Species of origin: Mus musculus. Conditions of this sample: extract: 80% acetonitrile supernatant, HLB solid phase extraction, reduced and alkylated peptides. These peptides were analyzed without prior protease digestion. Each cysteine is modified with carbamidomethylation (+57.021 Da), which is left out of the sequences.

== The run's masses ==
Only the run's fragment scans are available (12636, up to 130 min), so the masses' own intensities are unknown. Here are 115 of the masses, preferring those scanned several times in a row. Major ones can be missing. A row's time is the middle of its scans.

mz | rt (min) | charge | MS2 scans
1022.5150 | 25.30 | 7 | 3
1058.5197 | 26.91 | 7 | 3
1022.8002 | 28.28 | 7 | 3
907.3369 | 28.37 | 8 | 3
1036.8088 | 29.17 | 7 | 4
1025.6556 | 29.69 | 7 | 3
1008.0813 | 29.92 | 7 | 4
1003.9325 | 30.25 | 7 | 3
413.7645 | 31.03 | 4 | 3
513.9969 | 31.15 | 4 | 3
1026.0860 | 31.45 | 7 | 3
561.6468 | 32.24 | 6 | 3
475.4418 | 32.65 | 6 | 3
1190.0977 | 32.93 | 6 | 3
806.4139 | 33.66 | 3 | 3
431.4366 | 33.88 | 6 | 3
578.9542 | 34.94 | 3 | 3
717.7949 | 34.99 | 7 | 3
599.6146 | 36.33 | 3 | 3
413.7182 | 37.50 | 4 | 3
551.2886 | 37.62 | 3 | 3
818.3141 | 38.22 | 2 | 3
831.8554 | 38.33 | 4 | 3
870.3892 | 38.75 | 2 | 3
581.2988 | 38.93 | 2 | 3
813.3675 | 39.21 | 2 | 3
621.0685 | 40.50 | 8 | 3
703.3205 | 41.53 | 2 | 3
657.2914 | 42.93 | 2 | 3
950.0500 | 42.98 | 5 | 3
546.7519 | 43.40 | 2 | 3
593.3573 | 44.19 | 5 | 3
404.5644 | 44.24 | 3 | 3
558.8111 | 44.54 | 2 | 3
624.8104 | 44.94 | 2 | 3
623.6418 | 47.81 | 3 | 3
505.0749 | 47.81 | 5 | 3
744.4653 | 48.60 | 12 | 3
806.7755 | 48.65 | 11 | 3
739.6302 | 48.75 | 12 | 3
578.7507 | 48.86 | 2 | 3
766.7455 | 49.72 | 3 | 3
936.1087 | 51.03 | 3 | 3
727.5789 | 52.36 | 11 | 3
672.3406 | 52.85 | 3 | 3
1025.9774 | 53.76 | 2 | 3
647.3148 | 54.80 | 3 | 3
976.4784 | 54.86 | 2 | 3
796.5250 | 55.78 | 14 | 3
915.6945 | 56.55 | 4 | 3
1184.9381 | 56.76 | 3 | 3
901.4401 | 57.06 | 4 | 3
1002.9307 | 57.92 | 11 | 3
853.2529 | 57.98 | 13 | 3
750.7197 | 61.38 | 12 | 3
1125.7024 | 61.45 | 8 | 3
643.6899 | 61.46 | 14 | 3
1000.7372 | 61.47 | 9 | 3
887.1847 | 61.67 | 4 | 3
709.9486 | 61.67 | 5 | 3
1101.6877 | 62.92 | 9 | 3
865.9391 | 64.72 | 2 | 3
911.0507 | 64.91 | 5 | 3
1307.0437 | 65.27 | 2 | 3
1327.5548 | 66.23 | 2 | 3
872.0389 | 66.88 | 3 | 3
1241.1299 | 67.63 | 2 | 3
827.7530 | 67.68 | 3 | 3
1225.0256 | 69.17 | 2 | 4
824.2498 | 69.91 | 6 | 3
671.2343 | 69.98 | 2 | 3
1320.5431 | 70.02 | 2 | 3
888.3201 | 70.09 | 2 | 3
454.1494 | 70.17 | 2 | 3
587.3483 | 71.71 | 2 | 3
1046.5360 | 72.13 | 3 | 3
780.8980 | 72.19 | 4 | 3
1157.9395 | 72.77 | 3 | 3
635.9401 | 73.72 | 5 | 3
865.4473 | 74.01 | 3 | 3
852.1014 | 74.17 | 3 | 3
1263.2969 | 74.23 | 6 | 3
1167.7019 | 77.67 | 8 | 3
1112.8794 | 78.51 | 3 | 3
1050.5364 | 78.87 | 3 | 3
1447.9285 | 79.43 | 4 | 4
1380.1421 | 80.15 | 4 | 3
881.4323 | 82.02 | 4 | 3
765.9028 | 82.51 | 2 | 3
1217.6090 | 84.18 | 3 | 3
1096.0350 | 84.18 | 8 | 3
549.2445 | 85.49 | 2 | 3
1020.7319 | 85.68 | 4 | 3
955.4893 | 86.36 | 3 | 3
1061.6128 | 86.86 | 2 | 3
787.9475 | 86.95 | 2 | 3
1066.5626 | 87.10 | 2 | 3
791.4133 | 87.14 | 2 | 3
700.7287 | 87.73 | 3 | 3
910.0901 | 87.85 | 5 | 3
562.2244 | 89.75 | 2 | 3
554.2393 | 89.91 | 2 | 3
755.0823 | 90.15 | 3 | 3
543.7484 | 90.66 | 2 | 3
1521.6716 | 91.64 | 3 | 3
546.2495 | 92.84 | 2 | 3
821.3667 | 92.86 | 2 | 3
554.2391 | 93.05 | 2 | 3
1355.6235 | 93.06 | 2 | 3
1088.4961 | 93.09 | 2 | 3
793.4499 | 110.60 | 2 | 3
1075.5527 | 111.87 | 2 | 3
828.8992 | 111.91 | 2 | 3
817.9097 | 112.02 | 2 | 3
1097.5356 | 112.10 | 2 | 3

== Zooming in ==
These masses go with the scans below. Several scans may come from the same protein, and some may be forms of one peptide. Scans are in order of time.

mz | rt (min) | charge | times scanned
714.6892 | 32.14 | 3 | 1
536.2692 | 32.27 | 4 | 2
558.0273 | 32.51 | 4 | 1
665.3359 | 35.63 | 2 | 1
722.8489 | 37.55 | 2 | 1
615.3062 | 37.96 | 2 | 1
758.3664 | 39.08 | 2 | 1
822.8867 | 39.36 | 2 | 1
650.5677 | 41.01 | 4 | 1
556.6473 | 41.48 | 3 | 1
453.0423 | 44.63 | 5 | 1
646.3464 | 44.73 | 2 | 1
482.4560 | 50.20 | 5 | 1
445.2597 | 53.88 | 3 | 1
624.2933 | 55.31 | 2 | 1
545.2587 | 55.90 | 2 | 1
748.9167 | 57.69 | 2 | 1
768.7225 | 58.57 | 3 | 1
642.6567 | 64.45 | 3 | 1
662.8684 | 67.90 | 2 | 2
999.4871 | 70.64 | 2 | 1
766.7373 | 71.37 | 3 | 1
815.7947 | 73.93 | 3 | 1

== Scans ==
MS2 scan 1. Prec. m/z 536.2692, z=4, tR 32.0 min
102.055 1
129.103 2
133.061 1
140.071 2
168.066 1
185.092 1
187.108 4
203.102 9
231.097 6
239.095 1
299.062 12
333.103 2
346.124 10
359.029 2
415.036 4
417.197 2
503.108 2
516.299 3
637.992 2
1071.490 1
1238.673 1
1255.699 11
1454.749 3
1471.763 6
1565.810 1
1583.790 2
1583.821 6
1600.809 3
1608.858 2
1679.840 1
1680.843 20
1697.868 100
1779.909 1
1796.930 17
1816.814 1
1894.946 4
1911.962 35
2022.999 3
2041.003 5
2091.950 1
Top candidate: TEDVPETDARVVGGAEARRN
Posterior probability: 0.90
What each peak is:
ion	m/z
imm. E	102.055
y1	133.061
a2	203.102
b2	231.097
b3	346.124
y4	516.299
y18^3	637.992
y12-NH3	1238.673
y12	1255.699
y14-NH3	1454.749
y14	1471.763
y15-NH3	1583.790
y15	1600.809
y16-NH3	1680.843
y16	1697.868
y17-NH3	1779.909
y17	1796.930
y18-NH3	1894.946
y18	1911.962
y19-H2O	2022.999
y19	2041.003

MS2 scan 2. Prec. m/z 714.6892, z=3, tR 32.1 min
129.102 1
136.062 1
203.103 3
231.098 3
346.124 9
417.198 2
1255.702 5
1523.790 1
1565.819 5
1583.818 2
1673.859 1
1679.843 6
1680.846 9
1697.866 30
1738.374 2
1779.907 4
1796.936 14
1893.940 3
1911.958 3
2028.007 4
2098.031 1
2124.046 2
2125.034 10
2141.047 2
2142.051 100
The same neutral mass as scan 1, at another charge and at about the same time. The peaks in common include scan 1's b2, b3, y12, y16, y17 and y18.
Top candidate: TEDVPETDARVVGGAEARRN
Posterior probability: 0.60
Also possible: something unlisted - 0.40
What each peak is:
ion	m/z
a2	203.103
b2	231.098
b3	346.124
y12	1255.702
y16-H2O	1679.843
y16-NH3	1680.846
y16	1697.866
y17-NH3	1779.907
y17	1796.936
y18-H2O	1893.940
y18	1911.958
precursor	2142.051

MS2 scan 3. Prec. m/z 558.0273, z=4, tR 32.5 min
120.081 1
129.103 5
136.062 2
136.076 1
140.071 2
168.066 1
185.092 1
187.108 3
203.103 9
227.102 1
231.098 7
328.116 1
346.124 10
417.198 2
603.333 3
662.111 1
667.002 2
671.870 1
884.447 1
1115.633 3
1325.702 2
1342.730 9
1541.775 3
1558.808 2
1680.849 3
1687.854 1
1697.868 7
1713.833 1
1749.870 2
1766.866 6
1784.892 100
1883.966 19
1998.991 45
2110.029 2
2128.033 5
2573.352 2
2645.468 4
Compared with scan 1, the neutral mass is about 87.03 Da heavier. Shared peaks include scan 1's b2 and b3. Moved by the same mass: scan 1's y4 to 603.333 (y5 here), y12 to 1342.730 (y13 here), y14 to 1558.808 (y15 here), y15 to 1687.854 (y16 here), y16 to 1784.892 (y17 here).
Top candidate: TEDVPETDARVVGGAEARRNS
Posterior probability: 0.90
What each peak is:
ion	m/z
a2	203.103
int. PE	227.102
b2	231.098
b3-H2O	328.116
b3	346.124
y5	603.333
y19^3	667.002
y13^2	671.870
y17-NH3^2	884.447
y13-NH3	1325.702
y13	1342.730
y15-NH3	1541.775
y15	1558.808
y16	1687.854
y17	1784.892
y18	1883.966
y19	1998.991
y20-H2O	2110.029
y20	2128.033

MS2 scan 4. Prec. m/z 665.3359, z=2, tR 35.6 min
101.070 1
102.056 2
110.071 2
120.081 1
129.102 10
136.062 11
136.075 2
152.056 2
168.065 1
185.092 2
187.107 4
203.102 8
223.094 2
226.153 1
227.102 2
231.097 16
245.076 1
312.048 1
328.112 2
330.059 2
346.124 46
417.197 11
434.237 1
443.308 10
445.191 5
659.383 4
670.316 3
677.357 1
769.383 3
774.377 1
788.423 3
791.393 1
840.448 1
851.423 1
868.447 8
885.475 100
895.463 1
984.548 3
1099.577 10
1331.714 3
Compared with scan 1, the neutral mass is about 812.39 Da lighter. Shared peaks include that scan's b2 and b3. Moved by the same mass: scan 1's y12 to 443.308 (y4 here), y14 to 659.383 (y6 here), y15 to 788.423 (y7 here), y16 to 885.475 (y8 here), y17 to 984.548 (y9 here).
Top candidate: TEDVPETDARVV-(amid)
Posterior probability: 0.99
What each peak is:
ion	m/z
imm. E	102.056
a2	203.102
int. PE	227.102
b2	231.097
int. ED	245.076
b3-H2O	328.112
b3	346.124
a4	417.197
y8-H2O^2	434.237
y4	443.308
b4	445.191
y6	659.383
int. PETDAR	670.316
y7	788.423
y8-NH3	868.447
y8	885.475
y9	984.548
y10	1099.577

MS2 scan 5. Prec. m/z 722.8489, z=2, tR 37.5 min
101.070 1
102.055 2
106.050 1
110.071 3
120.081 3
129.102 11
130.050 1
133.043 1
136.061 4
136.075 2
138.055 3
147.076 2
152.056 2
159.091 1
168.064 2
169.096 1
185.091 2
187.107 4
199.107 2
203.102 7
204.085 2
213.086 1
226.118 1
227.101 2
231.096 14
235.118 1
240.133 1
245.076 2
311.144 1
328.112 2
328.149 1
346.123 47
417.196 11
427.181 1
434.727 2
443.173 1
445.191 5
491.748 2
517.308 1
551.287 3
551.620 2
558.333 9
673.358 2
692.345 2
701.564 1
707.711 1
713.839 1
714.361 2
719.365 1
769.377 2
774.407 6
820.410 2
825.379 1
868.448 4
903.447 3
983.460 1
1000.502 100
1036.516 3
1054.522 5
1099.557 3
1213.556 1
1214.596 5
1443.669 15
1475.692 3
Compared with scan 1, this peptide measures about 697.36 Da lighter. Shared peaks include scan 1's b2 and b3. Moved by the same mass: that scan's y12 to 558.333 (y6 here), y14 to 774.407 (y8 here), y15 to 903.447 (y9 here), y16 to 1000.502 (y10 here), y18 to 1214.596 (y12 here).
Top candidate: TEDVPETDARVVGG
Posterior probability: 0.99
What each peak is:
ion	m/z
imm. E	102.055
int. PE-CO	199.107
a2	203.102
b2-H2O	213.086
int. PE	227.101
b2	231.096
int. ED	245.076
b3-H2O	328.112
int. PET	328.149
b3	346.123
a4	417.196
b4-H2O	427.181
int. PETD	443.173
b4	445.191
y10-H2O^2	491.748
y6	558.333
y7	673.358
precursor-H2O^2	713.839
y8	774.407
y9	903.447
y10	1000.502
b11	1213.556
y12	1214.596

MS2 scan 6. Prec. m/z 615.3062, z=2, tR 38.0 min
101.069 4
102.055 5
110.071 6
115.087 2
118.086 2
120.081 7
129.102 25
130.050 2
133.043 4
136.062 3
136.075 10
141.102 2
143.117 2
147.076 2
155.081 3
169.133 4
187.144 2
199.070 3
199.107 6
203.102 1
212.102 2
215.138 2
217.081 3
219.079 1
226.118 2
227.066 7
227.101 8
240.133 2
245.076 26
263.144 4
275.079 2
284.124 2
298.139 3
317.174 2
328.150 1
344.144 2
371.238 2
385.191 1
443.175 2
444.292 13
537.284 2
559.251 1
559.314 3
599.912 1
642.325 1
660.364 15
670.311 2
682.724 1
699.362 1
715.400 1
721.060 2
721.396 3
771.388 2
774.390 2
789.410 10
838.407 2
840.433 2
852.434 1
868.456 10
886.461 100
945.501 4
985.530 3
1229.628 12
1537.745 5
Top candidate: EDVPETDARVV
Posterior probability: 0.99
What each peak is:
ion	m/z
a1	102.055
y1	118.086
int. PE-CO	199.107
a2	217.081
b2-H2O	227.066
int. PE	227.101
b2	245.076
int. PET	328.150
b3	344.144
int. PETD	443.175
y4	444.292
y5	559.314
y6	660.364
int. PETDAR	670.311
y7	789.410
y8-H2O	868.456
y8	886.461
y9	985.530

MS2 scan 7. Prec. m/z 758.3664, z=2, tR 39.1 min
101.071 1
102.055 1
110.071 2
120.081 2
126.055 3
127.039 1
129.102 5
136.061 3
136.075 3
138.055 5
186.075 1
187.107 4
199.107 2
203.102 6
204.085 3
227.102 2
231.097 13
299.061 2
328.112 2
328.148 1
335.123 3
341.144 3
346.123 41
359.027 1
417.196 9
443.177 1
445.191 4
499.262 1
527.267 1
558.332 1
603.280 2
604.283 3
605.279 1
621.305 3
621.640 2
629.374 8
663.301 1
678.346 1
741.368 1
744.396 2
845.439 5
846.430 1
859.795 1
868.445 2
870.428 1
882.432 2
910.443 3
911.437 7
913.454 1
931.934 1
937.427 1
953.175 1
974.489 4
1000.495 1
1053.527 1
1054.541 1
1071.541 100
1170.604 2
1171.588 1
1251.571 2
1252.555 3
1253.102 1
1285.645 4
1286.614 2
Relative to scan 5, the neutral mass is about 71.04 Da heavier. The peaks in common include that scan's b2, b3 and b4. Moved by the same mass: scan 5's y6 to 629.374 (y7 here), y7 to 744.396 (y8 here), y8 to 845.439 (y9 here), y9 to 974.489 (y10 here), y10 to 1071.541 (y11 here).
Top candidate: TEDVPETDARVVGGA
Posterior probability: 0.99
What each peak is:
ion	m/z
imm. E	102.055
int. PE-CO	199.107
a2	203.102
int. PE	227.102
b2	231.097
b3-H2O	328.112
int. PET	328.148
b3	346.123
a4	417.196
int. PETD	443.177
b4	445.191
y11-H2O^2	527.267
y6	558.332
y7	629.374
y8	744.396
y9	845.439
y10	974.489
y11-H2O	1053.527
y11	1071.541
y12	1170.604
y13	1285.645

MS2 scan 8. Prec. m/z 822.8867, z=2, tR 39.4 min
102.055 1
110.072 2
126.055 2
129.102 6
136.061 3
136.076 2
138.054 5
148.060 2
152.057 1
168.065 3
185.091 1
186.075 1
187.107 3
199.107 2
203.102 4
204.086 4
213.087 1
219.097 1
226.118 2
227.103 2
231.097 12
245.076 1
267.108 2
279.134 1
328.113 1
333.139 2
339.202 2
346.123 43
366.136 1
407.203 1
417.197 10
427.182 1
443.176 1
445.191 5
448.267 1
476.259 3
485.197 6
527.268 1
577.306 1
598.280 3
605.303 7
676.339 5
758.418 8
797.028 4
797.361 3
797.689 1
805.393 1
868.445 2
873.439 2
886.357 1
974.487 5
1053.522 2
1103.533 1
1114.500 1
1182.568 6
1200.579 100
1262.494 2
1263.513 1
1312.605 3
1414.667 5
Compared with scan 7, the neutral mass is about 129.04 Da heavier. Recurring here: scan 7's b2, b3 and b4. Shifted by that mass: that scan's y7 to 758.418 (y8 here), y8 to 873.439 (y9 here), y9 to 974.487 (y10 here), y10 to 1103.533 (y11 here), y11 to 1200.579 (y12 here).
Top candidate: TEDVPETDARVVGGAE
Posterior probability: 0.99
What each peak is:
ion	m/z
imm. E	102.055
y1	148.060
int. PE-CO	199.107
a2	203.102
b2-H2O	213.087
y2	219.097
int. PE	227.103
b2	231.097
int. ED	245.076
b3-H2O	328.113
y4	333.139
b3	346.123
a4	417.197
b4-H2O	427.182
int. PETD	443.176
b4	445.191
b11-H2O^2	598.280
y8	758.418
y9	873.439
y10	974.487
y11	1103.533
b10	1114.500
y12-H2O	1182.568
y12	1200.579
y14	1414.667

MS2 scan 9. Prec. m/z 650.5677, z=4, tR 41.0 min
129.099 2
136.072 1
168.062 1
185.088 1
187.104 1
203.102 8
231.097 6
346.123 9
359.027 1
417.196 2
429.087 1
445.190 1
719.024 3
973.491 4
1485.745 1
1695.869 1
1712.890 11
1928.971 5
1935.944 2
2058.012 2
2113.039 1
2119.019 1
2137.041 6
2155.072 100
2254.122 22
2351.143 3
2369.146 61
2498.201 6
Against scan 3, this peptide measures about 370.16 Da heavier. The peaks in common include that scan's b2 and b3. Shifted by that mass: scan 3's y5 to 973.491 (y8 here), y13 to 1712.890 (y16 here), y15 to 1928.971 (y18 here), y16 to 2058.012 (y19 here), y17 to 2155.072 (y20 here).
Top candidate: TEDVPETDARVVGGAEARRNSWPS
Posterior probability: 0.90
What each peak is:
ion	m/z
y2	203.102
b2	231.097
b3	346.123
a4	417.196
b4	445.190
y20^3	719.024
y8	973.491
y14	1485.745
y16-NH3	1695.869
y16	1712.890
y18	1928.971
y19	2058.012
y20-H2O	2137.041
y20	2155.072
y21	2254.122
y22-H2O	2351.143
y22	2369.146
y23	2498.201

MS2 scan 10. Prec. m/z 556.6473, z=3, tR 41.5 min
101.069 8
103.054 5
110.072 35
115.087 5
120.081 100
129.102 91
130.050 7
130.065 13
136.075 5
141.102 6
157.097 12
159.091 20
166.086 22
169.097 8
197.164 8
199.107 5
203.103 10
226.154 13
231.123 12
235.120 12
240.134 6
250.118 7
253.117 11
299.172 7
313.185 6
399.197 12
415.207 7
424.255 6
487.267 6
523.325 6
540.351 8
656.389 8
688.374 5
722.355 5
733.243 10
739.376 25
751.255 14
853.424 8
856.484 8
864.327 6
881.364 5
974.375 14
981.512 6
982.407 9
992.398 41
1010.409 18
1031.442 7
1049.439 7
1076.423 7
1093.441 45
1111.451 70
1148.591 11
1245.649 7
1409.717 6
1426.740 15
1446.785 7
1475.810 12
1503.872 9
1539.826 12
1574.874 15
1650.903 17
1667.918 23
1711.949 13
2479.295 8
Top candidate: KIAQVFKNPKFNSF
Posterior probability: 0.99
What each peak is:
ion	m/z
imm. Q	101.069
imm. F	120.081
y1	166.086
y2	253.117
int. AQV	299.172
int. IAQ	313.185
b4-NH3	424.255
int. FKNP	487.267
b5-NH3	523.325
b5	540.351
y6-NH3	722.355
y6	739.376
y7	853.424
y8	981.512
y12-NH3	1409.717
y12	1426.740
y13	1539.826
precursor	1667.918

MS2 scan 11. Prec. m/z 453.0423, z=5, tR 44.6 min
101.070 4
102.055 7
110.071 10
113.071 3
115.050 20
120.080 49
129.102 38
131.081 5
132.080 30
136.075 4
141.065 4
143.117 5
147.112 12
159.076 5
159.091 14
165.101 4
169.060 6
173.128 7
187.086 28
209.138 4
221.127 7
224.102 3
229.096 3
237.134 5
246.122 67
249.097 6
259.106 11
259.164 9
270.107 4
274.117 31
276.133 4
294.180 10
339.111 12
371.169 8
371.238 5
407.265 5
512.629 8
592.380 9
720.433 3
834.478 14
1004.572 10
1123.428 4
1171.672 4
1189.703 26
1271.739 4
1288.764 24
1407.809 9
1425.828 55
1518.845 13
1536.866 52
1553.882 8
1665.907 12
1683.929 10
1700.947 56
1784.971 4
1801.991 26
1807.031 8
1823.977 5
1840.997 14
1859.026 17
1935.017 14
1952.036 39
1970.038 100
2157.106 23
Top candidate: SWEGTFQHVGKAVNQGKIFK
Posterior probability: 0.99
What each peak is:
ion	m/z
imm. Q	101.070
imm. E	102.055
imm. H	110.071
imm. F	120.080
y1-H2O	129.102
int. GT-CO	131.081
int. GT-H2O	141.065
y1	147.112
int. GT	159.076
imm. W	159.091
int. HV-CO	209.138
int. HV	237.134
a2	246.122
b2	274.117
int. FQ	276.133
y2	294.180
y3	407.265
y5	592.380
y6	720.433
y7	834.478
y9	1004.572
y11	1189.703
y12-NH3	1271.739
y12	1288.764
y13	1425.828
y14-NH3	1536.866
y14	1553.882
y15-NH3	1683.929
y15	1700.947
y16-NH3	1784.971
y16	1801.991
y17-H2O	1840.997
y17	1859.026
y18-H2O	1970.038
y19-NH3	2157.106

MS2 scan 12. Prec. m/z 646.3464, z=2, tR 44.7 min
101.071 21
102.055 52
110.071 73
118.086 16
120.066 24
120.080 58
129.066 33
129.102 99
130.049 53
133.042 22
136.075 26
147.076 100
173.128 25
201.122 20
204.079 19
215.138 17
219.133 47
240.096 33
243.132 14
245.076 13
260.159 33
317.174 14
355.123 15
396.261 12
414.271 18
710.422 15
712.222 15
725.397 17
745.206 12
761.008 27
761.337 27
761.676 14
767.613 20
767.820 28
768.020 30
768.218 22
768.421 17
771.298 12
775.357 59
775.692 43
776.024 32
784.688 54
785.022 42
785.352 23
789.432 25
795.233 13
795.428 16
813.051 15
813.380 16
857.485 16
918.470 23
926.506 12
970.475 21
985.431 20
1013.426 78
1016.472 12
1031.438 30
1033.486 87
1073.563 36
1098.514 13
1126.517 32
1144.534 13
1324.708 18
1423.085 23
Top candidate: KLATPAQFSETV
Posterior probability: 0.90
What each peak is:
ion	m/z
imm. Q	101.071
imm. E	102.055
y1	118.086
imm. F	120.080
y2-H2O	201.122
y2	219.133
b4-H2O	396.261
b4	414.271
b7	710.422
b8	857.485
b9-H2O	926.506
y10-NH3	1033.486
b10	1073.563

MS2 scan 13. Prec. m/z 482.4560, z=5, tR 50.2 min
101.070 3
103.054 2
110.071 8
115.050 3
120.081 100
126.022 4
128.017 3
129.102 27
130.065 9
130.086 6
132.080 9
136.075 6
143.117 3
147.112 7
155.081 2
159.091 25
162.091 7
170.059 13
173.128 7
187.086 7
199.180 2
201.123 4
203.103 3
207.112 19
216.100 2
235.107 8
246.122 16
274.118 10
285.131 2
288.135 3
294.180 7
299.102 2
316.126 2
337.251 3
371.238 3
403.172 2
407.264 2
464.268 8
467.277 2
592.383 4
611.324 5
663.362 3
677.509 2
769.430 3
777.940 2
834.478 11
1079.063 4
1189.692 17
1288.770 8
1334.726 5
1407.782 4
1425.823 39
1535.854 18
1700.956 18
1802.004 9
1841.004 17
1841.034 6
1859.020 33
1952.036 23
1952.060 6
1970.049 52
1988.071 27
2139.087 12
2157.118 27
Compared with scan 11, this peptide measures about 147.07 Da heavier. Recurring here: that scan's y5, y7, y11, y12, y13, y15, y16 and y17.
Top candidate: FSWEGTFQHVGKAVNQGKIFK
Posterior probability: 0.99
What each peak is:
ion	m/z
imm. Q	101.070
imm. H	110.071
imm. F	120.081
y1-H2O	129.102
y1-NH3	130.086
y1	147.112
imm. W	159.091
a2	207.112
b2	235.107
int. SW-CO	246.122
int. SW	274.118
int. WE-CO	288.135
y2	294.180
int. WE	316.126
b3-H2O	403.172
y3	407.264
y8^2	467.277
y5	592.383
y18^3	663.362
y7	834.478
y19-NH3^2	1079.063
y11	1189.692
y12	1288.770
y13	1425.823
y15	1700.956
y16	1802.004
y17-H2O	1841.004
y17	1859.020
y18-H2O	1970.049
y18	1988.071
y19-NH3	2157.118

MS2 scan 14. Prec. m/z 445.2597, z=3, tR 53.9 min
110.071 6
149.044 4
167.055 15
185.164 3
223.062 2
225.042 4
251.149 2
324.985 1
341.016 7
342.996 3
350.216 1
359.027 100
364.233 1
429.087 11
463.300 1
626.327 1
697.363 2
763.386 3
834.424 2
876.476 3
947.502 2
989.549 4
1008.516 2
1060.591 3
Top candidate: VLLHVLFEHAVG
Posterior probability: 0.60
Also possible: something unlisted - 0.40
What each peak is:
ion	m/z
imm. H	110.071
a2	185.164
b4	463.300
y9	1008.516

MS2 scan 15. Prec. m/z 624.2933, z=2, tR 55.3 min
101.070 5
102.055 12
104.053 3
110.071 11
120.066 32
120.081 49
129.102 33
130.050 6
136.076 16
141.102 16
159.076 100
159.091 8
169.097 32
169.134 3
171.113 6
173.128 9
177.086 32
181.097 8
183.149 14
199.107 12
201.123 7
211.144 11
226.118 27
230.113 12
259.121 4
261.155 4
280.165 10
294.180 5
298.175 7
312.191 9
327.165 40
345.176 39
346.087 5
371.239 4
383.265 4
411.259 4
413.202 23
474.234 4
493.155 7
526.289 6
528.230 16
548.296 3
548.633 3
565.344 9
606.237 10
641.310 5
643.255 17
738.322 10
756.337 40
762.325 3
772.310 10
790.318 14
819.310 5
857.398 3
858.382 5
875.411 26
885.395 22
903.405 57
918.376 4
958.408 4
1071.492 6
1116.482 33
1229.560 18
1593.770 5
Top candidate: LPTVDDDFPAGT
Posterior probability: 0.99
What each peak is:
ion	m/z
y1-H2O	102.055
y1	120.066
imm. F	120.081
int. PA-CO	141.102
y2-H2O	159.076
int. PA	169.097
int. PT-CO	171.113
int. TV-CO	173.128
y2	177.086
int. PT-H2O	181.097
a2	183.149
int. PT	199.107
int. TV	201.123
b2	211.144
int. PAG	226.118
y3-H2O	230.113
int. PTV-H2O	280.165
b3-H2O	294.180
int. PTV	298.175
b3	312.191
y4-H2O	327.165
y4	345.176
int. DDD	346.087
a4	383.265
b4	411.259
int. PTVD	413.202
y5-H2O	474.234
int. DDDF	493.155
b5	526.289
int. PTVDD	528.230
b6	641.310
int. PTVDDD	643.255
b7-H2O	738.322
b7	756.337
y8-H2O	819.310
a8	875.411
b8-H2O	885.395
b8	903.405
y9-H2O	918.376
b10	1071.492
y11-H2O	1116.482

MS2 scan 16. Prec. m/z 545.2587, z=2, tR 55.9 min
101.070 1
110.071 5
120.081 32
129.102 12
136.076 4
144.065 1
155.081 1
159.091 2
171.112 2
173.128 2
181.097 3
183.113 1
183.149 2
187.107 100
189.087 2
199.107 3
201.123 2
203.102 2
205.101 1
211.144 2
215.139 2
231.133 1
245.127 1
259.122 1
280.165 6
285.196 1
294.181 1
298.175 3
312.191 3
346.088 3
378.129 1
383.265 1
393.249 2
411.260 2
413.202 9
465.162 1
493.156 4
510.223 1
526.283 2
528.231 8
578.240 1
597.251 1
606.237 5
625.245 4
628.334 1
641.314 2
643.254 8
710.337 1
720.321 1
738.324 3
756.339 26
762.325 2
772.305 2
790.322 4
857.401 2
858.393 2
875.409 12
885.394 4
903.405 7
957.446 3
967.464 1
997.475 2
Compared with scan 15, this peptide measures about 158.07 Da lighter. The peaks in common include that scan's b2, b3, b4, b5, b6, b7 and b8. Moved by the same mass: that scan's y4 to 187.107 (y2 here).
Top candidate: LPTVDDDFPA
Posterior probability: 0.98
What each peak is:
ion	m/z
imm. F	120.081
int. PT-CO	171.112
int. TV-CO	173.128
int. PT-H2O	181.097
int. TV-H2O	183.113
a2	183.149
y2	187.107
int. PT	199.107
int. TV	201.123
b2	211.144
int. FP	245.127
int. PTV-H2O	280.165
b3-H2O	294.181
int. PTV	298.175
b3	312.191
int. DDD	346.088
int. DDF	378.129
a4	383.265
b4-H2O	393.249
b4	411.260
int. PTVD	413.202
int. DDDF	493.156
b5	526.283
int. PTVDD	528.231
b6	641.314
int. PTVDDD	643.254
b7-H2O	738.324
b7	756.339
a8	875.409
b8-H2O	885.394
b8	903.405

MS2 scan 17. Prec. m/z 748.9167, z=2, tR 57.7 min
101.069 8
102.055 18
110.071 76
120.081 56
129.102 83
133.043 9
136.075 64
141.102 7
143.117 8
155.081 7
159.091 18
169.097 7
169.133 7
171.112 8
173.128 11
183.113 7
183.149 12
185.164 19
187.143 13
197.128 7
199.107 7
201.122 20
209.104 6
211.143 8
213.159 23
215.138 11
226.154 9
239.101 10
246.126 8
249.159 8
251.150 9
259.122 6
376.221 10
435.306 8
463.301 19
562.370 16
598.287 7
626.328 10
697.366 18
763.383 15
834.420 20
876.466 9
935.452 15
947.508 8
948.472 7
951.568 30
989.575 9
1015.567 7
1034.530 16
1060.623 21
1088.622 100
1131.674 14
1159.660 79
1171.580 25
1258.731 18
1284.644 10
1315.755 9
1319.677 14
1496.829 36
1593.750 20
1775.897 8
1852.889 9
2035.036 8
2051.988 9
Top candidate: VLLHVLFEHAVGY
Posterior probability: 0.99
What each peak is:
ion	m/z
imm. E	102.055
imm. H	110.071
imm. F	120.081
imm. Y	136.075
int. AV-CO	143.117
int. AV	171.112
a2	185.164
int. HA	209.104
b2	213.159
y2	239.101
int. LH	251.150
a4	435.306
b4	463.301
b5	562.370
y8	935.452
b8	951.568
y9	1034.530
a9	1060.623
b9	1088.622
b10	1159.660
y10	1171.580
b11	1258.731
b12	1315.755
precursor	1496.829

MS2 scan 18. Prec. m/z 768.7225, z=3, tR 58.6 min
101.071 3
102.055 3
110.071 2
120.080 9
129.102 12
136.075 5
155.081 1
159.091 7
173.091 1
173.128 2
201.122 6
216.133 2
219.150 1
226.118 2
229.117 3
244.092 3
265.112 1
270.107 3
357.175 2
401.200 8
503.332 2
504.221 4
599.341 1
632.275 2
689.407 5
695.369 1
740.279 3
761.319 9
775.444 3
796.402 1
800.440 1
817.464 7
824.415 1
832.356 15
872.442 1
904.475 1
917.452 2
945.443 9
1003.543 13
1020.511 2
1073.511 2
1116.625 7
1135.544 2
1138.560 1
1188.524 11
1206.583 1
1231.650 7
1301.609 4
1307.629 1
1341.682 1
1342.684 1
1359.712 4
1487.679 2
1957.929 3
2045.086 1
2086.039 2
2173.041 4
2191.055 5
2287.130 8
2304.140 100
Top candidate: RMTDQEAIQDLWQWRKSL
Posterior probability: 0.99
What each peak is:
ion	m/z
imm. Q	101.071
imm. E	102.055
imm. W	159.091
y2-H2O	201.122
int. IQD	357.175
y4	503.332
b4	504.221
int. QWRK	599.341
b5	632.275
y5	689.407
b6	761.319
y6-NH3	800.440
y6	817.464
b7	832.356
a8	917.452
b8	945.443
y7	1003.543
b9	1073.511
y8	1116.625
b10	1188.524
y9	1231.650
b11	1301.609
y10-H2O	1341.682
y10-NH3	1342.684
y10	1359.712
b12	1487.679
b15	1957.929
b16	2086.039
b17	2173.041
precursor	2304.140

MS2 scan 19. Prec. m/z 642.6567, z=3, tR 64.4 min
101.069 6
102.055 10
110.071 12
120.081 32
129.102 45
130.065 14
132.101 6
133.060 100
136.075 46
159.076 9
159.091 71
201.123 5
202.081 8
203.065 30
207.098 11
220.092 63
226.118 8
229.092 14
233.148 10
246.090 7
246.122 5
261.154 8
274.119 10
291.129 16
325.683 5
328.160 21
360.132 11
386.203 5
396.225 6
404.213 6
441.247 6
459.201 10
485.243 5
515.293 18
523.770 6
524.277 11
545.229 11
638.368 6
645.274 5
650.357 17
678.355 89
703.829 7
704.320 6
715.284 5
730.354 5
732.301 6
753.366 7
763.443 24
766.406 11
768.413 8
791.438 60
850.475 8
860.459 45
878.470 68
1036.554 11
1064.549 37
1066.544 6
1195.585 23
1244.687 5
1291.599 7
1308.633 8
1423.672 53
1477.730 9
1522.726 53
Top candidate: TRVSAYISWMNNVIASN
Posterior probability: 0.99
What each peak is:
ion	m/z
y1	133.060
imm. Y	136.075
int. SA	159.076
imm. W	159.091
int. IS	201.123
y2-H2O	202.081
y2-NH3	203.065
y2	220.092
int. NN	229.092
int. MN	246.090
int. SW-CO	246.122
int. SW	274.119
y3	291.129
int. NNV	328.160
int. MNN	360.132
y4-H2O	386.203
b7^2	396.225
y4	404.213
int. NNVI	441.247
int. MNNV	459.201
b5	515.293
b9-H2O^2	523.770
a6	650.357
b6	678.355
b12-NH3^2	703.829
b13-NH3^2	753.366
a7	763.443
b7	791.438
a8	850.475
b8-H2O	860.459
b8	878.470
a9	1036.554
b9	1064.549
b10	1195.585
b12	1423.672
b13	1522.726

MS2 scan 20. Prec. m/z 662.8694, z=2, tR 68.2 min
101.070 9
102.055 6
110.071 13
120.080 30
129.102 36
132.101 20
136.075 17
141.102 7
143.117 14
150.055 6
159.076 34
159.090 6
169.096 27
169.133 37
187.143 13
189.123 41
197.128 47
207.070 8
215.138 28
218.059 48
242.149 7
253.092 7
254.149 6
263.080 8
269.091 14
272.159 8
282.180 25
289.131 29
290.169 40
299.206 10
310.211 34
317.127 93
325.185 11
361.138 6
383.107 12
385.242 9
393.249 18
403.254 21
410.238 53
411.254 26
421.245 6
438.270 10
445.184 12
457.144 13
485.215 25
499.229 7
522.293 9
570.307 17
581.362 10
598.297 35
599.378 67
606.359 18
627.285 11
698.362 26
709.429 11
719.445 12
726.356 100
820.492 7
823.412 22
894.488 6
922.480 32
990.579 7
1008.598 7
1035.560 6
Top candidate: CGVPAIQPVLTGL
Posterior probability: 0.99
What each peak is:
ion	m/z
imm. Q	101.070
y1	132.101
int. PA-CO	141.102
int. TG	159.076
int. PA	169.096
int. VP-CO	169.133
int. LT-CO	187.143
y2	189.123
int. VP	197.128
int. LT	215.138
b2	218.059
int. IQ	242.149
int. GVP	254.149
y3-H2O	272.159
int. PAI	282.180
a3	289.131
y3	290.169
int. PVL	310.211
b3	317.127
int. QPV	325.185
y4-H2O	385.242
y4	403.254
int. PAIQ	410.238
int. IQPV	438.270
b5	485.215
a6	570.307
y6-H2O	581.362
b6	598.297
y6	599.378
int. PAIQPV	606.359
a7	698.362
y7-H2O	709.429
b7	726.356
b8	823.412
a9	894.488
b9	922.480
y10	1008.598
b10	1035.560

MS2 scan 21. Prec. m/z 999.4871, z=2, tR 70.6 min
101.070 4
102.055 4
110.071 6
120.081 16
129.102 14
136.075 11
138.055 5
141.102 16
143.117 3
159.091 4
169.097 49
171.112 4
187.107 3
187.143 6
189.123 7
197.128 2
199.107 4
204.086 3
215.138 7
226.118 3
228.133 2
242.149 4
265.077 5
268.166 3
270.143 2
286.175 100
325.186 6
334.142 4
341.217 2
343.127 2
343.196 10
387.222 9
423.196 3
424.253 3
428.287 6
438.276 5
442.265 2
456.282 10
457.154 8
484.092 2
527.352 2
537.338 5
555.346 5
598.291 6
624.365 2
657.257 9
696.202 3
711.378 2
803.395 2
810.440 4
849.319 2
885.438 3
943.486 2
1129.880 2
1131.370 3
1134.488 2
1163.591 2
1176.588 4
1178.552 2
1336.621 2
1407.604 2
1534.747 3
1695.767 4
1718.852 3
Top candidate: TLAGIVSWGSGFCSTSTPAV
Posterior probability: 0.90
What each peak is:
ion	m/z
imm. F	120.081
int. PA-CO	141.102
imm. W	159.091
int. PA	169.097
y2-H2O	171.112
int. VS	187.107
a2	187.143
y2	189.123
b2-H2O	197.128
int. TP	199.107
b2	215.138
int. LAG	242.149
b3-H2O	268.166
int. TPA	270.143
b3	286.175
b4-H2O	325.186
int. AGIV	341.217
b4	343.196
y4	387.222
a5	428.287
b5	456.282
a6	527.352
b6-H2O	537.338
b6	555.346
b7-H2O	624.365
b8-H2O	810.440
b12	1176.588
b13	1336.621

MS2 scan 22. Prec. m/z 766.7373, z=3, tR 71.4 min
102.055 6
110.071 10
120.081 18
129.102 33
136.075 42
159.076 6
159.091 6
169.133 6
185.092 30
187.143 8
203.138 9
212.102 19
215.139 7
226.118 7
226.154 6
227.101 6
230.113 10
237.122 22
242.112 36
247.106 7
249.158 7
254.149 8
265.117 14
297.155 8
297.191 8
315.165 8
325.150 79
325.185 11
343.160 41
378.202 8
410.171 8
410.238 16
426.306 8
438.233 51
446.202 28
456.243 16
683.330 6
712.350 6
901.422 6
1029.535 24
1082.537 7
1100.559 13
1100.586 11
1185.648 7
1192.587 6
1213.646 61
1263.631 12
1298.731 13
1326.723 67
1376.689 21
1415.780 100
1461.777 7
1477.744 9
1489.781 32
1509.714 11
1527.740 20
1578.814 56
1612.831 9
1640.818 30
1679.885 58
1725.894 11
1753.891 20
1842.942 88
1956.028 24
Top candidate: (ac)-AAGTLYTYPENWRAFKALIA
Posterior probability: 0.90
What each peak is:
ion	m/z
imm. E	102.055
imm. F	120.081
imm. Y	136.075
int. GT	159.076
imm. W	159.091
b2	185.092
int. TL-CO	187.143
y2	203.138
int. AGT-H2O	212.102
int. TL	215.139
int. PE	227.101
int. AGT	230.113
int. YT-CO	237.122
b3	242.112
int. YT-H2O	247.106
int. YT	265.117
a4	315.165
b4-H2O	325.150
b4	343.160
int. TLY	378.202
int. KALI	426.306
b5-H2O	438.233
b5	456.243
y12	1415.780
y14	1679.885
y15	1842.942
y16	1956.028

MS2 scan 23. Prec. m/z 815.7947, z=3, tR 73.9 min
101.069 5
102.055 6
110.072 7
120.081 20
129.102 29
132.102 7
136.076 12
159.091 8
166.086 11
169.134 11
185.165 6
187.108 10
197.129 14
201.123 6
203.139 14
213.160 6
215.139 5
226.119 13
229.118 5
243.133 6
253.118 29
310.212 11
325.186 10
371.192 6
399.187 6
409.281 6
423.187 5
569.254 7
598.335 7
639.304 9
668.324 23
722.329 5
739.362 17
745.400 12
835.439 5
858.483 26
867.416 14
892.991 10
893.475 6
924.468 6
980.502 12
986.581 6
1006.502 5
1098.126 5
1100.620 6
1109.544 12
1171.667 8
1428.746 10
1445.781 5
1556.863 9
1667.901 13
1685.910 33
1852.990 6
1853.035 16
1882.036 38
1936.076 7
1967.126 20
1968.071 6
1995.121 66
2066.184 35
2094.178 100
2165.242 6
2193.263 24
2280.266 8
Top candidate: (ac)-AGRISAFLKNAWAKEPVLVVSF
Posterior probability: 0.99
What each peak is:
ion	m/z
imm. E	102.055
imm. F	120.081
imm. W	159.091
y1	166.086
int. PV-CO	169.134
int. VL-CO	185.165
int. VS	187.108
int. PV	197.129
int. IS	201.123
int. VL	213.160
y2	253.118
int. PVL	310.212
int. PVLV	409.281
b6	598.335
b7	745.400
b8	858.483
b9	986.581
b10	1100.620
b11	1171.667
b14	1556.863
b15-H2O	1667.901
b15	1685.910
b17	1882.036
a18	1967.126
b18	1995.121
a19	2066.184
b19	2094.178
b20	2193.263
b21	2280.266

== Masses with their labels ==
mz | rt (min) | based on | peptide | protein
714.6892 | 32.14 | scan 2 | TEDVPETDARVVGGAEARRN (uncertain) | Cela1, if the peptide is right
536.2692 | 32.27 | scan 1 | TEDVPETDARVVGGAEARRN | Cela1
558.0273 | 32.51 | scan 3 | TEDVPETDARVVGGAEARRNS | Cela1
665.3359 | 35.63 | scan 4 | TEDVPETDARVV-(amid) | Cela1
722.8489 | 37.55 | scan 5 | TEDVPETDARVVGG | Cela1
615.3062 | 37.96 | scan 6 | EDVPETDARVV | Cela1
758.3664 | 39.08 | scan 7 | TEDVPETDARVVGGA | Cela1
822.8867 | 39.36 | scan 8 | TEDVPETDARVVGGAE | Cela1
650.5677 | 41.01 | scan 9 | TEDVPETDARVVGGAEARRNSWPS | Cela1
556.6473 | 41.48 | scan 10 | KIAQVFKNPKFNSF | Ctrb1
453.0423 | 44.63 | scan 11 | SWEGTFQHVGKAVNQGKIFK | Eef1g
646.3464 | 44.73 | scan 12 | KLATPAQFSETV | Ctrb1
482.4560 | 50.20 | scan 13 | FSWEGTFQHVGKAVNQGKIFK | Eef1g
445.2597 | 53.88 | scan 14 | VLLHVLFEHAVG (uncertain) | Nop56, if the peptide is right
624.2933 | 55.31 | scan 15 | LPTVDDDFPAGT | Ctrb1
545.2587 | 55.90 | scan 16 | LPTVDDDFPA | Ctrb1
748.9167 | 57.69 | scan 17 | VLLHVLFEHAVGY | Nop56
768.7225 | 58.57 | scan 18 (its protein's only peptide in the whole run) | RMTDQEAIQDLWQWRKSL | Npm1 (rests on one peptide)
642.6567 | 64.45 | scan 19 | TRVSAYISWMNNVIASN | Cela1
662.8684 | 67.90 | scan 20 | CGVPAIQPVLTGL | Ctrb1
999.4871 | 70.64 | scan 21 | TLAGIVSWGSGFCSTSTPAV | Ctrb1
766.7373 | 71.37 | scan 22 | (ac)-AAGTLYTYPENWRAFKALIA | Eef1g
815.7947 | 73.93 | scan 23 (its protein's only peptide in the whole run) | (ac)-AGRISAFLKNAWAKEPVLVVSF | Ndufa3 (rests on one peptide)

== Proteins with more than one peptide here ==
- Scans 1, 3, 4, 5, 6, 7, 8, 9 and 19: 9 peptides of Chymotrypsin-like elastase family member 1 (Cela1, Q91X79). These scans cover residues 17-40 and 250-266 of its 266 residues. Scan 2 may belong here too.
- Scans 10, 12, 15, 16, 20 and 21: 6 peptides of Chymotrypsinogen B (Ctrb1, Q9CR35). These scans cover residues 19-31, 102-115, 125-136, 141-152 and 226-245 of its 263 residues.
- Scans 11, 13 and 22: 3 peptides of Elongation factor 1-gamma (Eef1g, Q9D8N0). These scans cover residues 2-21 and 417-437 of its 437 residues.